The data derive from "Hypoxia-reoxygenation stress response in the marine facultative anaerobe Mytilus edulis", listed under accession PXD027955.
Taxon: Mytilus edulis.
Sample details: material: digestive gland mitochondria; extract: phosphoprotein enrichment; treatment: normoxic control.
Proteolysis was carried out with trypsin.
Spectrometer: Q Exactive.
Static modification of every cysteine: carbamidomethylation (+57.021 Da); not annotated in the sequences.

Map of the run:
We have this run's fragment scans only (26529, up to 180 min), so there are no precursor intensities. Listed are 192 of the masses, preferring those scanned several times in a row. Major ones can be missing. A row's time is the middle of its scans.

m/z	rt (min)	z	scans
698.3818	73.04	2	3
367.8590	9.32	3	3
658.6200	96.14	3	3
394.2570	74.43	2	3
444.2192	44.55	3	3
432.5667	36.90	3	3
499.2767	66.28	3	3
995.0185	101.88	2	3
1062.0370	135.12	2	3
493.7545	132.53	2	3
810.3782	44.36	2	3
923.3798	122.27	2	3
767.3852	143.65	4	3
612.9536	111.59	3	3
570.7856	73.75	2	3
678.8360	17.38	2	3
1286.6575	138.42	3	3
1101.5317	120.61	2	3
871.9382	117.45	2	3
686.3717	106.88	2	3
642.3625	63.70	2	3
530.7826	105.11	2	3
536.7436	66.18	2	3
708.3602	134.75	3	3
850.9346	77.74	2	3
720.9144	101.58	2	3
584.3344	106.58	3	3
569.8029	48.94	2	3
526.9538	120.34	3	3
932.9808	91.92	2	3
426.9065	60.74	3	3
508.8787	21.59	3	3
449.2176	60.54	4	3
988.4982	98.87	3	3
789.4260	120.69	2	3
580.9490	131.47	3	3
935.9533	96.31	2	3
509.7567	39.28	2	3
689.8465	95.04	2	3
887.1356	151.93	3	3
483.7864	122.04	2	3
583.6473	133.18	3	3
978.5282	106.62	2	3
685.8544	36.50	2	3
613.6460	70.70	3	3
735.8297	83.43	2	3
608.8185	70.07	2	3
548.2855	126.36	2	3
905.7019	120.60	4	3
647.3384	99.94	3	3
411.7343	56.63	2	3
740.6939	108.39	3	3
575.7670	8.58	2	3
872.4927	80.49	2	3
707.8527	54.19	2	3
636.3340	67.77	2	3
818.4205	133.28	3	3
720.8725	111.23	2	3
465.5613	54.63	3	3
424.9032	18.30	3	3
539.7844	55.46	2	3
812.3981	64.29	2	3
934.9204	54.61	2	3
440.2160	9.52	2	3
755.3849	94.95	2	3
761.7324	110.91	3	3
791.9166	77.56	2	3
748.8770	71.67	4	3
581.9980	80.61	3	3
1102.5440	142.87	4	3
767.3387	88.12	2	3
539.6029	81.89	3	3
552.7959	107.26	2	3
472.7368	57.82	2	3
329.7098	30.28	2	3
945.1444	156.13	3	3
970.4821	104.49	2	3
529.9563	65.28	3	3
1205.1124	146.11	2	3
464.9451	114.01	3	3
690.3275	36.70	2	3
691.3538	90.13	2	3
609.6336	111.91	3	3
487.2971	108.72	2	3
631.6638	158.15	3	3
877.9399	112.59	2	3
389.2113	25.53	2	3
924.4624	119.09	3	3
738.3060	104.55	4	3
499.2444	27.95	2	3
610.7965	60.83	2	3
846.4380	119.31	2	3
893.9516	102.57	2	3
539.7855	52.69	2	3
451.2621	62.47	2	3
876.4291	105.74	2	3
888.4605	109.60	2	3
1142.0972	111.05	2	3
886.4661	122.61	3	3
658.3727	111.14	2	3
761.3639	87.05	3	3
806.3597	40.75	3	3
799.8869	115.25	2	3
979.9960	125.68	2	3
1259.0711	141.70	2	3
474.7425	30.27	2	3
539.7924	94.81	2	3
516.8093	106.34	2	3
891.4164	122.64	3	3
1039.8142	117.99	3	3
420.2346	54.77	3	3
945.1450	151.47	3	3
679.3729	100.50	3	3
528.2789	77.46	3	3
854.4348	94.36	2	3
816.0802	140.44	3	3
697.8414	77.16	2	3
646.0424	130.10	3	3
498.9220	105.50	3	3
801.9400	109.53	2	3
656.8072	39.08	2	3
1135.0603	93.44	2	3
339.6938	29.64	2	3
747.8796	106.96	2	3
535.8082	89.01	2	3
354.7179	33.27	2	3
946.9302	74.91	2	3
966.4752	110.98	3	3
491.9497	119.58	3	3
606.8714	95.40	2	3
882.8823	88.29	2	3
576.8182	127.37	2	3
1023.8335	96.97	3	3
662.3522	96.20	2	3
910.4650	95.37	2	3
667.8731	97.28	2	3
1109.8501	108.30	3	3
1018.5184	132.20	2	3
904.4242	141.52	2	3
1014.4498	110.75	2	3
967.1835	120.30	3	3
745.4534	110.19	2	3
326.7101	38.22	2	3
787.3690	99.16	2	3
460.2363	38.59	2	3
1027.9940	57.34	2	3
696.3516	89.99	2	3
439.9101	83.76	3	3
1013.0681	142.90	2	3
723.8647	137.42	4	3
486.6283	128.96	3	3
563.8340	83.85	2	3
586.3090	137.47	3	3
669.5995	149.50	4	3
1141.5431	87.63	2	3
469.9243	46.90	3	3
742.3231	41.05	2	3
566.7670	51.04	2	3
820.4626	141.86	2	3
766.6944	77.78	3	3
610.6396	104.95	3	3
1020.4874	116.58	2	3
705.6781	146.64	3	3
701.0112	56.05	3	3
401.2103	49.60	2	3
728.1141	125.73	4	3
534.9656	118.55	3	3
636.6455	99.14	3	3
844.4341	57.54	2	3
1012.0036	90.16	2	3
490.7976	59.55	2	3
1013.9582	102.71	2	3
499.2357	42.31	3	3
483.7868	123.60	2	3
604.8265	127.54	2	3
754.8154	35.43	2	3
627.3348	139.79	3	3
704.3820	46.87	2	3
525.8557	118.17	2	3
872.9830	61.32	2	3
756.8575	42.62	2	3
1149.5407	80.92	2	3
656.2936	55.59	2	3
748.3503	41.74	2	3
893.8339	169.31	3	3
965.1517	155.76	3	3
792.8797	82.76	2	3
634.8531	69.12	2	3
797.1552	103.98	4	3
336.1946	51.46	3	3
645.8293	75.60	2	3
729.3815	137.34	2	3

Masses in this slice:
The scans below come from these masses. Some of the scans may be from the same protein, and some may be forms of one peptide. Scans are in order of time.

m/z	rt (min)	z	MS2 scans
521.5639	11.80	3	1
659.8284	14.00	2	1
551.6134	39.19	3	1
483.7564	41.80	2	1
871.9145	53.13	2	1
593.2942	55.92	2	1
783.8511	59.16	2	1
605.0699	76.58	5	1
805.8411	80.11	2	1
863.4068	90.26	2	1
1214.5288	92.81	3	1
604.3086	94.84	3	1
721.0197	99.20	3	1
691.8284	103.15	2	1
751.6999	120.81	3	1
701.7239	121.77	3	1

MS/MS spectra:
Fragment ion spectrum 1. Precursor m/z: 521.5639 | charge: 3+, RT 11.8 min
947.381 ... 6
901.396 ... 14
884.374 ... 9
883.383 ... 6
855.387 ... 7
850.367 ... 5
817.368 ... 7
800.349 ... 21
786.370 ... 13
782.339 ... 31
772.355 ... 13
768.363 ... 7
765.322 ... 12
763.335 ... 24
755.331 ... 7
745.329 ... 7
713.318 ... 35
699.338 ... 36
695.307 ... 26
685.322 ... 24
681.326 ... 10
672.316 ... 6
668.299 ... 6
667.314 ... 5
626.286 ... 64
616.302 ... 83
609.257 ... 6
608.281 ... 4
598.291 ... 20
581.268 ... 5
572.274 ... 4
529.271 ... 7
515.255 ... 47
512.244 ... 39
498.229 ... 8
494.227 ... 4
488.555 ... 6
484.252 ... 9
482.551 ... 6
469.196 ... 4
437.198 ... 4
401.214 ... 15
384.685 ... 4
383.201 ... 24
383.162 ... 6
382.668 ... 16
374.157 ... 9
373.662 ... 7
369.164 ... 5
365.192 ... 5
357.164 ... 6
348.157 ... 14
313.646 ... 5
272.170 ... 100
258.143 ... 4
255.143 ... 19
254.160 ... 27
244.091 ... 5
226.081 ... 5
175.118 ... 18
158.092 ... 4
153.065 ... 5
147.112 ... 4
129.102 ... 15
Hits: {"RPEENSSM[+15.9949]TNEPR": "high"}
Protein: SERBP1 (MEDL_66339, A0A8S3VMA5)
Interpreted peaks: {"158.092": "y1-NH3", "175.118": "y1", "226.081": "int EN-H2O", "244.091": "int EN", "254.160": "b2", "255.143": "y2-NH3", "272.170": "y2", "313.646": "b5++", "348.157": "b6-H2O++", "357.164": "b6++", "365.192": "b3-H2O", "373.662": "y6-NH3++", "383.201": "b3", "401.214": "y3", "484.252": "a4", "498.229": "y4-NH3", "512.244": "b4", "515.255": "y4", "598.291": "y5-H2O", "608.281": "b5-H2O", "609.257": "b5-NH3", "616.302": "y5", "626.286": "b5", "685.322": "a6", "695.307": "b6-H2O", "699.338": "y6-CH4SO", "713.318": "b6", "745.329": "y6-H2O", "763.335": "y6", "772.355": "a7", "782.339": "b7-H2O", "786.370": "y7-CH4SO", "800.349": "b7", "850.367": "y7", "883.383": "b8-CH4SO", "947.381": "b8"}

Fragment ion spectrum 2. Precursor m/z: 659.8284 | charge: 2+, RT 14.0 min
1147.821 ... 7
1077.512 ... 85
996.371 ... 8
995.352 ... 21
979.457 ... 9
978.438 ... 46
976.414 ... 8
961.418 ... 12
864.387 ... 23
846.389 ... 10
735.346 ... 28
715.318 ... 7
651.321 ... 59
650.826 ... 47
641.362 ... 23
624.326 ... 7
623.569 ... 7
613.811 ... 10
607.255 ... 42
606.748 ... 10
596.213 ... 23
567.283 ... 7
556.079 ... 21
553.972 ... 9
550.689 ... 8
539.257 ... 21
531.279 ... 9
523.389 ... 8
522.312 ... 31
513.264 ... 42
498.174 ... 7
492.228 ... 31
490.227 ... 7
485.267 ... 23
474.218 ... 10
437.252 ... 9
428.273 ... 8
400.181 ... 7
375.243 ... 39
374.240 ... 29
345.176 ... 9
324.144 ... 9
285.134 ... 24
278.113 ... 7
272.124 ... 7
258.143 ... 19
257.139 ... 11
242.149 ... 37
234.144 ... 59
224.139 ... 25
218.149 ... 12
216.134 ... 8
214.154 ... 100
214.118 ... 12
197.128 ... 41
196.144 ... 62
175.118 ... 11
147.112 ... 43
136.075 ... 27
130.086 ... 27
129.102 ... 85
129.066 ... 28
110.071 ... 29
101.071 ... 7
Hits: {"QIVNEKDEESK": "very high"}
Protein: Formin-like protein 1,Formin-like protein 2,Formin-like protein,Formin-like protein 3 (MEDL_46548, A0A8S3TRM0)
Interpreted peaks: {"101.071": "a1", "129.102": "y1-H2O", "130.086": "y1-NH3", "147.112": "y1", "214.118": "int VN", "214.154": "a2", "216.134": "y2-H2O", "224.139": "b2-H2O", "234.144": "y2", "242.149": "b2", "258.143": "int EK", "345.176": "y3-H2O", "437.252": "b4-H2O", "474.218": "y4-H2O", "492.228": "y4", "539.257": "y9++", "567.283": "b5-NH3", "607.255": "y5", "650.826": "parent-H2O++", "651.321": "parent-NH3++", "735.346": "y6", "846.389": "y7-H2O", "864.387": "y7", "961.418": "y8-NH3", "978.438": "y8", "1077.512": "y9"}

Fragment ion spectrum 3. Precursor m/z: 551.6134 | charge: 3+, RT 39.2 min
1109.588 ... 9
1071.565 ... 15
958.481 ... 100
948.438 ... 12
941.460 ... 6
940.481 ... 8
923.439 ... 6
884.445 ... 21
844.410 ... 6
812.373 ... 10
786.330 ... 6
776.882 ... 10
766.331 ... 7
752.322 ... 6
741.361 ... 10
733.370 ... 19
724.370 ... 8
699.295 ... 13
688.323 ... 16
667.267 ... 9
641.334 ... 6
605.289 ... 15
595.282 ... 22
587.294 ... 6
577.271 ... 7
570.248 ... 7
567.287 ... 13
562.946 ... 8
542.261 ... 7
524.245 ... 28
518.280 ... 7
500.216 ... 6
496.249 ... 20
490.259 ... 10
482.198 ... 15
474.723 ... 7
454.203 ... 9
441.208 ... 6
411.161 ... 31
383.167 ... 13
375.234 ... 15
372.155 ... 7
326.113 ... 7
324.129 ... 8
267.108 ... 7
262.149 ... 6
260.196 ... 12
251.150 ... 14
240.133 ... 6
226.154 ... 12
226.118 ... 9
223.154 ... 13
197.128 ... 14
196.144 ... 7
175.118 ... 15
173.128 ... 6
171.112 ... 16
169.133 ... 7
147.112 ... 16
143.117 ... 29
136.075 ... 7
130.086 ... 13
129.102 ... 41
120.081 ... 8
Hits: {"VASGEHLPQSQEELK at M+1": "very high"}
Protein: E6.4.1.4A (MEDL_48741, A0A8S3TR18)
Interpreted peaks: {"129.102": "y1-H2O", "130.086": "y1-NH3", "143.117": "a2", "147.112": "y1", "171.112": "b2", "240.133": "b3-H2O", "260.196": "y2", "324.129": "int GEH", "411.161": "int SGEH", "441.208": "int PQSQ", "518.280": "y4", "570.248": "int PQSQE", "699.295": "int PQSQEE", "733.370": "y6", "741.361": "y13++", "776.882": "y14++", "844.410": "y7-NH3", "941.460": "y8-NH3", "958.481": "y8", "1071.565": "y9"}

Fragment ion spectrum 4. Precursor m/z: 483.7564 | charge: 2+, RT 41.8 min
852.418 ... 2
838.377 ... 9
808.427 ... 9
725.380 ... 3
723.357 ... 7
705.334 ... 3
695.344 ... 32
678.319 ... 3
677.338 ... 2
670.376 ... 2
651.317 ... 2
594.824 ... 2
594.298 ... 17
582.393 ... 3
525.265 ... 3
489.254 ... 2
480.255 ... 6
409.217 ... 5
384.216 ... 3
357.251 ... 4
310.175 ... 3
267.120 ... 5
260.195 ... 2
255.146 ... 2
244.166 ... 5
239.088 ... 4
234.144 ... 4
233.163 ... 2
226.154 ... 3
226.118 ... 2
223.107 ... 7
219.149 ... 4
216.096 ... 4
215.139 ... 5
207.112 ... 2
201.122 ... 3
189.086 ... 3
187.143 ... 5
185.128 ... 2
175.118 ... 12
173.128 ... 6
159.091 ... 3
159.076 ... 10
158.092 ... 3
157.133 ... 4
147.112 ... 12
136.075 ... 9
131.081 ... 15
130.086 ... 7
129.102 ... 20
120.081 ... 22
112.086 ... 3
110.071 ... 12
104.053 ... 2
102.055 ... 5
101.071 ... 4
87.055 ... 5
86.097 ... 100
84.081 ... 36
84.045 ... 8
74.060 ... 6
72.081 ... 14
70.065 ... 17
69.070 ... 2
Hits: {"SAITNASFR": "high"}
Protein: FAM126 (MEDL_53461, A0A8S3UB80)
Interpreted peaks: {"74.060": "immonium T", "86.097": "immonium L/I", "87.055": "immonium N", "112.086": "immonium R-NH3", "120.081": "immonium F", "131.081": "a2", "157.133": "int AI-CO", "158.092": "y1-NH3", "159.076": "b2", "175.118": "y1", "185.128": "int AI", "187.143": "int IT-CO", "215.139": "int IT", "216.096": "int TN", "244.166": "a3", "409.217": "y3", "480.255": "y4", "594.298": "y5", "677.338": "y6-H2O", "678.319": "y6-NH3", "695.344": "y6", "808.427": "y7"}

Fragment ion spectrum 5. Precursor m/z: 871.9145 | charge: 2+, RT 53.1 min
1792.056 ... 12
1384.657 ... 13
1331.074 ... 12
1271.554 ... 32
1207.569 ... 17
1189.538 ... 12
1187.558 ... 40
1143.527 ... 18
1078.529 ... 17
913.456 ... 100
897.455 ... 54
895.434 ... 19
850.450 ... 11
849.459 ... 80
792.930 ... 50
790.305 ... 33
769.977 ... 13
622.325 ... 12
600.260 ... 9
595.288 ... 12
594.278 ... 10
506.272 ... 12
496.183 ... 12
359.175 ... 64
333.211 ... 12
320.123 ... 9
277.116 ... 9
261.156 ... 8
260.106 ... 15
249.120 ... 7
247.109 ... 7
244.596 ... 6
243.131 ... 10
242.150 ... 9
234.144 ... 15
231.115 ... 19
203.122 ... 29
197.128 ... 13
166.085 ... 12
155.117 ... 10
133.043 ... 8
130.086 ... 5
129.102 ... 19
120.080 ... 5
Hits: {"VMQLEGGDPGHTIM[+15.9949]NK": "high"}
Protein: UspA domain-containing protein (MEDL_60916, A0A8S3UYX3)
Interpreted peaks: {"129.102": "y1-H2O", "130.086": "y1-NH3", "203.122": "a2", "231.115": "b2", "261.156": "y2", "359.175": "b3", "506.272": "int PGHTI", "622.325": "y5", "849.459": "y8-CH4SO", "895.434": "y8-H2O", "913.456": "y8", "1078.529": "y11-CH4SO", "1207.569": "y12-CH4SO", "1271.554": "y12", "1384.657": "y13"}

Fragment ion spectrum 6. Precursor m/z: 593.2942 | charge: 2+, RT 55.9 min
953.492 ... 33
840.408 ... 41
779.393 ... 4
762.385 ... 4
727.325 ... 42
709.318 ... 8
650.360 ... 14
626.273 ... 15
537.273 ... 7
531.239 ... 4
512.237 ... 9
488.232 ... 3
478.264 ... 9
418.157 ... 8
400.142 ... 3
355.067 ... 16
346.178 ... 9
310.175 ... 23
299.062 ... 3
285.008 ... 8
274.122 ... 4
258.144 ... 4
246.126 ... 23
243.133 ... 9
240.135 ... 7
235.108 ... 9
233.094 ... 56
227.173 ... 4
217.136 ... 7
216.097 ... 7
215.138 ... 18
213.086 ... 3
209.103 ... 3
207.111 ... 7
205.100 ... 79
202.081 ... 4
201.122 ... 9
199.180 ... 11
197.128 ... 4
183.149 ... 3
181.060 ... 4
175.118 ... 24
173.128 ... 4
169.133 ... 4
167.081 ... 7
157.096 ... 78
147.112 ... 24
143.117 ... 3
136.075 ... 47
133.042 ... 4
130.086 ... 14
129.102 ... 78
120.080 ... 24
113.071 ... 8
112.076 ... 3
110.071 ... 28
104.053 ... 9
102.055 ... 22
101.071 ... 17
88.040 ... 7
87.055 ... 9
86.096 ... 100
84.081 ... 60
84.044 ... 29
Hits: {"TMIITNSDYK": "very high"}
Protein: E3.1.3.5 (MEDL_55732, A0A8S3UCL2)
Interpreted peaks: {"84.081": "immonium K-NH3", "86.096": "immonium L/I", "87.055": "immonium N", "88.040": "immonium D", "104.053": "immonium M", "129.102": "y1-H2O", "130.086": "y1-NH3", "136.075": "immonium Y", "147.112": "y1", "197.128": "int IT-H2O", "199.180": "int II-CO", "202.081": "int NS", "205.100": "a2", "215.138": "int IT", "216.097": "int TN", "227.173": "int II", "233.094": "b2", "310.175": "y2", "346.178": "b3", "418.157": "int TNSD", "512.237": "y4", "626.273": "y5", "709.318": "y6-H2O", "727.325": "y6", "840.408": "y7", "953.492": "y8"}

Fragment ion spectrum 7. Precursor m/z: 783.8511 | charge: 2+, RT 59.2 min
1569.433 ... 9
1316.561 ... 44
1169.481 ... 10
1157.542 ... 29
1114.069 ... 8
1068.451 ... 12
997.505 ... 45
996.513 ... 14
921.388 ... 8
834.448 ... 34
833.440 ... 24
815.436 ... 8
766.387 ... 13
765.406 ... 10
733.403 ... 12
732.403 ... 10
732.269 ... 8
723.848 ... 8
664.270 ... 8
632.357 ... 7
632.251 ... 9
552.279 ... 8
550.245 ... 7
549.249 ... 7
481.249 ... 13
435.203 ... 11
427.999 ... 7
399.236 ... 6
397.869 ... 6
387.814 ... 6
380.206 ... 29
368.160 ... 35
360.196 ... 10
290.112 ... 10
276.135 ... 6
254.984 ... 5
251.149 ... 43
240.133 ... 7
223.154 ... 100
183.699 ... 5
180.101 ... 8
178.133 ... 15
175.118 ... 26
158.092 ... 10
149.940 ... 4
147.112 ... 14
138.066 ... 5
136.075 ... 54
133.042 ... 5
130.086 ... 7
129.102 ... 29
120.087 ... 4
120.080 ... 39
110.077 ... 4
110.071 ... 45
Hits: {"HIFTFQEDNCQK": "very high"}
Protein: Chloride channel CLIC-like protein 1 (MEDL_60750, A0A8S3UUC5)
Interpreted peaks: {"110.071": "immonium H", "120.080": "immonium F", "129.102": "y1-H2O", "130.086": "y1-NH3", "133.042": "immonium C(cam)", "147.112": "y1", "223.154": "a2", "251.149": "b2", "276.135": "int FQ", "380.206": "b3-H2O", "435.203": "y3", "481.249": "b4-H2O", "549.249": "y4", "664.270": "y5", "921.388": "y7", "1068.451": "y8", "1169.481": "y9", "1316.561": "y10"}

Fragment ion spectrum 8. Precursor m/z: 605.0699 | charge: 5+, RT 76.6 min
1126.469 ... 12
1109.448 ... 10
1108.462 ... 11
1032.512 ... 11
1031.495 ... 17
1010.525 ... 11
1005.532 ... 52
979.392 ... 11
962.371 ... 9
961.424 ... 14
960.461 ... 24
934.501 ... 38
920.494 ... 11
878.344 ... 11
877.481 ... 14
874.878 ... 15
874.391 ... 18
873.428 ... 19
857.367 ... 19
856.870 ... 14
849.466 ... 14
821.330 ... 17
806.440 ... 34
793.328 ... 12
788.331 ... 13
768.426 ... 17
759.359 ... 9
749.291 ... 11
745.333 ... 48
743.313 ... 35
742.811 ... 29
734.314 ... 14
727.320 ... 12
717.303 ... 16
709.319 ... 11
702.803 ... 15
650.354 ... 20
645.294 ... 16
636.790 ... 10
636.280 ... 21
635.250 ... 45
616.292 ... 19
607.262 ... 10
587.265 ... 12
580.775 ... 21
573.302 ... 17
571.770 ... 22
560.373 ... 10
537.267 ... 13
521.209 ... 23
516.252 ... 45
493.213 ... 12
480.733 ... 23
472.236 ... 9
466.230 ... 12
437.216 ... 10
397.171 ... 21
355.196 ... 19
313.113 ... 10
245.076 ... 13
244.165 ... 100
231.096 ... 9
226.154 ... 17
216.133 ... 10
Hits: {"EGSGAHNWGTFKDDLDEEASKENEEPK at M+2": "high"}
Protein: SERBP1 (MEDL_66339, A0A8S3VMA5)
Interpreted peaks: {"216.133": "int SK", "226.154": "y2-H2O", "244.165": "y2", "245.076": "int DE", "313.113": "b4-H2O", "355.196": "y3-H2O", "437.216": "y7++", "472.236": "int KDDL", "480.733": "y8++", "516.252": "y9++", "521.209": "b6-H2O", "571.770": "y10-H2O++", "580.775": "y10++", "616.292": "y5", "635.250": "b7-H2O", "636.790": "b12++", "645.294": "y11++", "702.803": "y12++", "727.320": "y6-H2O", "742.811": "b14-H2O++", "743.313": "b14-H2O++ isotope", "745.333": "y6", "821.330": "b8-H2O", "856.870": "b16-H2O++", "857.367": "b16-H2O++ isotope", "873.428": "y7", "878.344": "b9-H2O", "960.461": "y8", "979.392": "b10-H2O", "1031.495": "y9", "1126.469": "b11-H2O"}

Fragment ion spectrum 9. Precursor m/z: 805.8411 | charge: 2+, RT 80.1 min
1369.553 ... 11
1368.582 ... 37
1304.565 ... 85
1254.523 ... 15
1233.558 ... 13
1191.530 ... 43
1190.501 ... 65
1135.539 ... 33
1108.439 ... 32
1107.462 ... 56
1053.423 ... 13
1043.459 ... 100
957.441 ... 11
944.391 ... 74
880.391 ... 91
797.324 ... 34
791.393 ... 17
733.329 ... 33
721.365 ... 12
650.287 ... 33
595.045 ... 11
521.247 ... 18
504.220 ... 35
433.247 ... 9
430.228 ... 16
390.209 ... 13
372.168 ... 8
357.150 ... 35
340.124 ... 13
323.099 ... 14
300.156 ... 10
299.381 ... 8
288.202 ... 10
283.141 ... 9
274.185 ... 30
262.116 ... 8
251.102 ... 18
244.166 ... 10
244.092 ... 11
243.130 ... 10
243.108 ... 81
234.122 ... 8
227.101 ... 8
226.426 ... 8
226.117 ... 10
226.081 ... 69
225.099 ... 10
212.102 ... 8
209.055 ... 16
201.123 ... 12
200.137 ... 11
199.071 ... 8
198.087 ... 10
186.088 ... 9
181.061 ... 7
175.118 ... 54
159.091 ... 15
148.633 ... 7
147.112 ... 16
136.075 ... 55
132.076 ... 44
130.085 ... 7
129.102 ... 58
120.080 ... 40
Hits: {"NQNFYFM[+15.9949]EMNTR": "very high"}
Protein: E6.4.1.4A (MEDL_48741, A0A8S3TR18)
Interpreted peaks: {"120.080": "immonium F", "136.075": "immonium Y", "175.118": "y1", "225.099": "b2-H2O", "226.081": "b2-NH3", "234.122": "int NF-CO", "243.108": "b2", "262.116": "int NF", "340.124": "b3-NH3", "357.150": "b3", "390.209": "y3", "504.220": "b4", "521.247": "y4", "650.287": "y5", "733.329": "y6-CH4SO", "797.324": "y6", "880.391": "y7-CH4SO", "944.391": "y7", "1043.459": "y8-CH4SO", "1107.462": "y8", "1254.523": "y9", "1304.565": "y10-CH4SO", "1368.582": "y10"}

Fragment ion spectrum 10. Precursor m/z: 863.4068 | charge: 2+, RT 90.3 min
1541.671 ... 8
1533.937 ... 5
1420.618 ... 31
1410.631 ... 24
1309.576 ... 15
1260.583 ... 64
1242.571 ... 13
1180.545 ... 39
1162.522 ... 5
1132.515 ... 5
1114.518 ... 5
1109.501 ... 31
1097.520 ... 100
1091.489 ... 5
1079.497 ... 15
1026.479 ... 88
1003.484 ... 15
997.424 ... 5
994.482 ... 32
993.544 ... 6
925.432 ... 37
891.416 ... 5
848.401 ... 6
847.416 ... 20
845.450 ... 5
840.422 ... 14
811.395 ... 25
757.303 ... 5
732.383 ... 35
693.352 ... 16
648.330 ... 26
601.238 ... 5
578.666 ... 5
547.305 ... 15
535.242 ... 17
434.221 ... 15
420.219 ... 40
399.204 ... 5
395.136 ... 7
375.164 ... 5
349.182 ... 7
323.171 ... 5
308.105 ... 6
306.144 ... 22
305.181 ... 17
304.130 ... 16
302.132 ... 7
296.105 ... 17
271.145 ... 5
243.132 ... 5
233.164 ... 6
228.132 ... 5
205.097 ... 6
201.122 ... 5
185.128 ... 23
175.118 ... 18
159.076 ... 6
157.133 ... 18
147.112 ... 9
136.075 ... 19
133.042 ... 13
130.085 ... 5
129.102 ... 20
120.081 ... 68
Hits: {"IAMTEADFDGQLESAK": "very high"}
Protein: E6.4.1.4A (MEDL_48741, A0A8S3TR18)
Interpreted peaks: {"120.081": "immonium F", "129.102": "y1-H2O", "130.085": "y1-NH3", "147.112": "y1", "157.133": "a2", "185.128": "b2", "201.122": "y2-NH3", "302.132": "int TEA", "304.130": "int AMT", "305.181": "y3", "399.204": "b4-H2O", "434.221": "y4", "547.305": "y5", "732.383": "y7", "847.416": "y8", "994.482": "y9", "1091.489": "y10-H2O", "1109.501": "y10", "1162.522": "y11-H2O", "1180.545": "y11", "1309.576": "y12", "1410.631": "y13", "1541.671": "y14"}
Probable co-eluting peptide: TGFCYATNYLDASSR (2+), giving b2 159.076, y1 175.118, b3 306.144, y3 349.182, y4 420.219, y5 535.242, y6 648.330, y7 811.395, y8 925.432, y9 1026.479, y10 1097.520, y11 1260.583

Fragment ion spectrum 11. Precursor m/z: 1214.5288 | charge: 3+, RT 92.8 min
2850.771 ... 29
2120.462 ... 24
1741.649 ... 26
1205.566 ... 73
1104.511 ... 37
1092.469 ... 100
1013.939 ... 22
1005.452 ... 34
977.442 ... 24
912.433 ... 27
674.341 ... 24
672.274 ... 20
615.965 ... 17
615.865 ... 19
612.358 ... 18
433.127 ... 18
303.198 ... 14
Hits: {"M[+15.9949]KGPCCIIQGPCCPQDQEFIISSEDGANEVGK at M+1": "very low", "M[+15.9949]KGPCCIIQGPCCPQDQ[+0.9840]EFIISSEDGANEVGK": "very low", "M[+15.9949]KGPCCIIQGPCCPQ[+0.9840]DQEFIISSEDGANEVGK": "very low"}
Protein: Phospholipid scramblase (MEDL_26942, A0A8S3S7P0), if the peptide is right
Interpreted peaks under the best match: {"303.198": "y3", "674.341": "y7", "1005.452": "y10", "1092.469": "y11", "1104.511": "b9", "1205.566": "y12"}

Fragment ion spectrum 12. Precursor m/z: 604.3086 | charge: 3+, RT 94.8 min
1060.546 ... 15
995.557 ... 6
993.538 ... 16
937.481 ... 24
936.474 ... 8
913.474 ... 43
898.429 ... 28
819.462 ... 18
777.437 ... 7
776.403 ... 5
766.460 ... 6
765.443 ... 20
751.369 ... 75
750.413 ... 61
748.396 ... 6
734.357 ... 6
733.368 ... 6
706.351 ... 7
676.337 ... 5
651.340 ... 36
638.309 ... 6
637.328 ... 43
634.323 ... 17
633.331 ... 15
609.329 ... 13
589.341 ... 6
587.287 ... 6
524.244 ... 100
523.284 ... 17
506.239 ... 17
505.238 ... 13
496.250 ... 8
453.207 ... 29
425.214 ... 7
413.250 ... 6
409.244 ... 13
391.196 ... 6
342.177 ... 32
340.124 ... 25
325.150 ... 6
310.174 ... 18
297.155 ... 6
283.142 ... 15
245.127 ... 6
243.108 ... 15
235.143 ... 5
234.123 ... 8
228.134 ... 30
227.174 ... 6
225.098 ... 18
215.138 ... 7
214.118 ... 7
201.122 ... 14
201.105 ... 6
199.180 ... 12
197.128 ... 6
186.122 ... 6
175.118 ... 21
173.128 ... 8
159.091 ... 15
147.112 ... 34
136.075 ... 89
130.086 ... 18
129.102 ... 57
Hits: {"HSDIALNFYVQNVYK": "very high"}
Protein: UspA domain-containing protein (MEDL_60916, A0A8S3UYX3)
Interpreted peaks: {"129.102": "y1-H2O", "130.086": "y1-NH3", "136.075": "immonium Y", "147.112": "y1", "186.122": "int NV-CO", "214.118": "int NV", "225.098": "b2", "228.134": "int LN", "243.108": "int QN", "310.174": "y2", "340.124": "b3", "342.177": "int VQN", "391.196": "int YVQ", "409.244": "y3", "425.214": "a4", "453.207": "b4", "496.250": "a5", "505.238": "int YVQN", "506.239": "b5-H2O", "523.284": "y4", "524.244": "b5", "609.329": "a6", "634.323": "y5-NH3", "637.328": "b6", "651.340": "y5", "733.368": "b7-H2O", "750.413": "y6", "751.369": "b7", "898.429": "b8", "913.474": "y7", "1060.546": "y8"}

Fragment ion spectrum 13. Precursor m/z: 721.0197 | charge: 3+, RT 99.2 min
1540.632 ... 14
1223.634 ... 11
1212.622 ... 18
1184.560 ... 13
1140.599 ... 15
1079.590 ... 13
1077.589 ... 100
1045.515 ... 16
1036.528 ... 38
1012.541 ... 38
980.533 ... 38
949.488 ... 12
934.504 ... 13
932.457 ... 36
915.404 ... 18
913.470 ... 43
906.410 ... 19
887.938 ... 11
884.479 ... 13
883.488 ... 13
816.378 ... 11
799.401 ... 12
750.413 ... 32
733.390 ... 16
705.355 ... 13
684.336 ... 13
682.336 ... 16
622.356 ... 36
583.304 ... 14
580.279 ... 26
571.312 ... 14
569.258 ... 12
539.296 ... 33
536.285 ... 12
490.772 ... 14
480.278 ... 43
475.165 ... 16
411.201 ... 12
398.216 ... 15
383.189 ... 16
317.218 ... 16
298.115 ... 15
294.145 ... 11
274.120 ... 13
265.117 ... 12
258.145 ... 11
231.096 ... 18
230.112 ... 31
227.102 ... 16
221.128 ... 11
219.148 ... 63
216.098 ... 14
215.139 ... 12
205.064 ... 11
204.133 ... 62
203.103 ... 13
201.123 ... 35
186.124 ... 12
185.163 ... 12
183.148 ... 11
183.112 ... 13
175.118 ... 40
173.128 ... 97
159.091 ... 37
Hits: {"SINTDEAAAM[+15.9949]GAVYQAAYLGK at M+1": "high"}
Protein: Hypoxia up-regulated protein 1 (MEDL_67483, A0A8S3VM98)
Interpreted peaks: {"173.128": "a2", "183.112": "b2-H2O", "186.124": "y2-H2O", "201.123": "b2", "204.133": "y2", "317.218": "y3", "480.278": "y4", "622.356": "y6", "733.390": "y7-NH3", "750.413": "y7", "913.470": "y8", "1012.541": "y9", "1140.599": "y11", "1223.634": "y12-CH4SO"}

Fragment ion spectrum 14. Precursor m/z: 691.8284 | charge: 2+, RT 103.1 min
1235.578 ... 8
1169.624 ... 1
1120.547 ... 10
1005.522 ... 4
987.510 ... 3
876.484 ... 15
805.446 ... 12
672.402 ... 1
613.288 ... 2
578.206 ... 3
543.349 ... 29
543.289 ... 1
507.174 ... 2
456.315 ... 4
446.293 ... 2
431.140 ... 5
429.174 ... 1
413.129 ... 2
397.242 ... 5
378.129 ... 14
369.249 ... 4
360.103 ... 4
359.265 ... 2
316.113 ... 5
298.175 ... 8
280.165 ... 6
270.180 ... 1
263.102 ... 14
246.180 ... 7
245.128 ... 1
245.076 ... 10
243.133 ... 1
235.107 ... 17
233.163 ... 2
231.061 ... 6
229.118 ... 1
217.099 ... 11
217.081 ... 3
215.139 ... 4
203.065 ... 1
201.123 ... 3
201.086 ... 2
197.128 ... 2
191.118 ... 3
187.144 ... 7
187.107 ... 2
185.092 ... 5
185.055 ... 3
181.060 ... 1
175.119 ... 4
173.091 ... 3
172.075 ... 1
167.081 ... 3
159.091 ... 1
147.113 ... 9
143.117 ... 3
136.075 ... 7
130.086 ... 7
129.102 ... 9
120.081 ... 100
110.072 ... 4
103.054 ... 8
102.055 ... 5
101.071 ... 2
Hits: {"FDDEADFPSLVK": "very high"}
Protein: SERBP1 (MEDL_66339, A0A8S3VMA5)
Interpreted peaks: {"102.055": "immonium E", "120.081": "immonium F", "129.102": "y1-H2O", "130.086": "y1-NH3", "147.113": "y1", "167.081": "int PS-H2O", "173.091": "int EA-CO", "185.092": "int PS", "201.086": "int EA", "201.123": "int SL", "203.065": "int DD-CO", "217.081": "int DE-CO", "231.061": "int DD", "235.107": "a2", "245.076": "int DE", "245.128": "int FP", "246.180": "y2", "263.102": "b2", "280.165": "int PSL-H2O", "298.175": "int PSL", "316.113": "int DEA", "359.265": "y3", "360.103": "int DDE", "378.129": "b3", "397.242": "int PSLV", "431.140": "int DDEA", "446.293": "y4", "507.174": "b4", "543.349": "y5", "578.206": "b5", "672.402": "y6-H2O", "805.446": "y7", "876.484": "y8", "987.510": "y9-H2O", "1005.522": "y9", "1120.547": "y10", "1235.578": "y11"}

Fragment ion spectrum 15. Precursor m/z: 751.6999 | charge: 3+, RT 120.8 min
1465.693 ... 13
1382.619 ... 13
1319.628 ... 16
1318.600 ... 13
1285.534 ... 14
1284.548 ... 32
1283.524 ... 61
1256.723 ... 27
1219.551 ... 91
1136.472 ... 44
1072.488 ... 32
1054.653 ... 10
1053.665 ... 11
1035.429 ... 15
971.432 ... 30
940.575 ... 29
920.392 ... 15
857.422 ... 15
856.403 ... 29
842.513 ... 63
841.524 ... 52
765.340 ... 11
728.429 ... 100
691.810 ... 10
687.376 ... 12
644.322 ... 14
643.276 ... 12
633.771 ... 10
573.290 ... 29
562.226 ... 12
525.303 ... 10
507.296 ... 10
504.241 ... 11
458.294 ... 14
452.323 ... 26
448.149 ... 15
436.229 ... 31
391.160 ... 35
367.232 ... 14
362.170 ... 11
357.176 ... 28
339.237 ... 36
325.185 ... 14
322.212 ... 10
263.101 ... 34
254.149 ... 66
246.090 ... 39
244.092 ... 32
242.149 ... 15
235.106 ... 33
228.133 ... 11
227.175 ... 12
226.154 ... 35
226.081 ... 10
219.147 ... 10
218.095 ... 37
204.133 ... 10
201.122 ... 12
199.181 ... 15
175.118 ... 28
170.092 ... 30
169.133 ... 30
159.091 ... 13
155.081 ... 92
Hits: {"GPVLLQDFVFTDEM[+15.9949]AHFNR at M+1": "very high"}
Protein: KatE (MEDL_49958, A0A8S3TUD7)
Interpreted peaks: {"155.081": "b2", "175.118": "y1", "226.154": "a3", "254.149": "b3", "339.237": "a4", "357.176": "int LQD", "362.170": "int DFV", "367.232": "b4", "391.160": "int QDF", "436.229": "y3", "504.241": "int LQDF", "573.290": "y4", "644.322": "y5", "691.810": "y11++", "765.340": "y12++", "856.403": "y7-CH4SO", "920.392": "y7", "971.432": "y8-CH4SO", "1035.429": "y8", "1136.472": "y9", "1219.551": "y10-CH4SO", "1283.524": "y10", "1382.619": "y11"}

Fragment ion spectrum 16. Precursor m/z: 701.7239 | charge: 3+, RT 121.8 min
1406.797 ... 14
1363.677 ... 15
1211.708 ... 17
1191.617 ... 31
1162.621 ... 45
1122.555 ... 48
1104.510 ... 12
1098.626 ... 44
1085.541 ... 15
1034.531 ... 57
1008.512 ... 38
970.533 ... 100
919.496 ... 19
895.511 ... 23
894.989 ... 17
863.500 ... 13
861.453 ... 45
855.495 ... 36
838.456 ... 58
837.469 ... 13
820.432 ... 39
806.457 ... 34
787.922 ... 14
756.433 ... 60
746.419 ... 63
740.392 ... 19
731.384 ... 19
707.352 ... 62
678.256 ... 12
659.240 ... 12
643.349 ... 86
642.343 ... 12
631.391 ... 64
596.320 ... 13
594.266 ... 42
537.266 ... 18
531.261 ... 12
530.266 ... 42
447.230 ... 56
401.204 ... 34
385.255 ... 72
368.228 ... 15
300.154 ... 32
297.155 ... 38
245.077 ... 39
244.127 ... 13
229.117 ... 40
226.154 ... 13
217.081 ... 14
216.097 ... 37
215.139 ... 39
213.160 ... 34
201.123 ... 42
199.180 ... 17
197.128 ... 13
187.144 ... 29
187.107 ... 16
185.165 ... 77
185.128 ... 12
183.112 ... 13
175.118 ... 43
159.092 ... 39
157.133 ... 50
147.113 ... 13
Hits: {"VSQITLGEIKDVILM[+15.9949]GGGTR": "very high"}
Protein: Hypoxia up-regulated protein 1 (MEDL_67483, A0A8S3VM98)
Interpreted peaks: {"175.118": "y1", "187.107": "b2", "216.097": "int GGT", "297.155": "b3-H2O", "300.154": "int LGE", "401.204": "int TLGE", "447.230": "y5", "530.266": "y6-CH4SO", "594.266": "y6", "643.349": "y7-CH4SO", "707.352": "y7", "731.384": "y14++", "756.433": "y8-CH4SO", "787.922": "y15++", "806.457": "y16-CH4SO++", "820.432": "y8", "838.456": "y16++", "894.989": "y17++", "919.496": "y9", "970.533": "y10-CH4SO", "1034.531": "y10", "1098.626": "y11-CH4SO", "1162.621": "y11", "1211.708": "y12-CH4SO"}

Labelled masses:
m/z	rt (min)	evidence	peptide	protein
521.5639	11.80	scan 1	RPEENSSM[+15.9949]TNEPR	SERBP1 (A0A8S3VMA5)
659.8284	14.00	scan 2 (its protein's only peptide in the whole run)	QIVNEKDEESK	Formin-like protein 1,Formin-like protein 2,Formin-like protein,Formin-like protein 3 (A0A8S3TRM0) (rests on one peptide)
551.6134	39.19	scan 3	VASGEHLPQSQEELK at M+1	E6.4.1.4A (A0A8S3TR18)
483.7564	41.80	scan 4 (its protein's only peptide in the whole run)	SAITNASFR	FAM126 (A0A8S3UB80) (rests on one peptide)
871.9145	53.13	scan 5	VMQLEGGDPGHTIM[+15.9949]NK	UspA domain-containing protein (A0A8S3UYX3)
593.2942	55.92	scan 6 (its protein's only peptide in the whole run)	TMIITNSDYK	E3.1.3.5 (A0A8S3UCL2) (rests on one peptide)
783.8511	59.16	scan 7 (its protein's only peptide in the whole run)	HIFTFQEDNCQK	Chloride channel CLIC-like protein 1 (A0A8S3UUC5) (rests on one peptide)
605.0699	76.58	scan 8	EGSGAHNWGTFKDDLDEEASKENEEPK at M+2	SERBP1 (A0A8S3VMA5)
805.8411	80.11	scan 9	NQNFYFM[+15.9949]EMNTR	E6.4.1.4A (A0A8S3TR18)
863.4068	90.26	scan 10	IAMTEADFDGQLESAK	E6.4.1.4A (A0A8S3TR18)
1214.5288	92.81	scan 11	M[+15.9949]KGPCCIIQGPCCPQDQEFIISSEDGANEVGK at M+1 (only a guess)	Phospholipid scramblase (A0A8S3S7P0), if the peptide is right
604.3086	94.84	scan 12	HSDIALNFYVQNVYK	UspA domain-containing protein (A0A8S3UYX3)
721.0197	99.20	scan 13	SINTDEAAAM[+15.9949]GAVYQAAYLGK at M+1	Hypoxia up-regulated protein 1 (A0A8S3VM98)
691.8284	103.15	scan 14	FDDEADFPSLVK	SERBP1 (A0A8S3VMA5)
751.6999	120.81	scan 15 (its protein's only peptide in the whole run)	GPVLLQDFVFTDEM[+15.9949]AHFNR at M+1	KatE (A0A8S3TUD7) (rests on one peptide)
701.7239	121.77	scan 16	VSQITLGEIKDVILM[+15.9949]GGGTR	Hypoxia up-regulated protein 1 (A0A8S3VM98)

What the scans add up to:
- Scans 1, 8 and 14: 3 peptides of SERBP1 (MEDL_66339, A0A8S3VMA5). These scans cover residues 112-124, 189-215 and 336-347 of its 350 residues.
- Scans 3, 9 and 10: 3 peptides of E6.4.1.4A (MEDL_48741, A0A8S3TR18). These scans cover residues 190-205, 301-312 and 335-349 of its 700 residues.
- Scans 5 and 12: 2 peptides of UspA domain-containing protein (MEDL_60916, A0A8S3UYX3). These scans cover residues 21-35 and 97-112 of its 156 residues.
- Scans 13 and 16: 2 peptides of Hypoxia up-regulated protein 1 (MEDL_67483, A0A8S3VM98). These scans cover residues 333-352 and 372-392 of its 913 residues.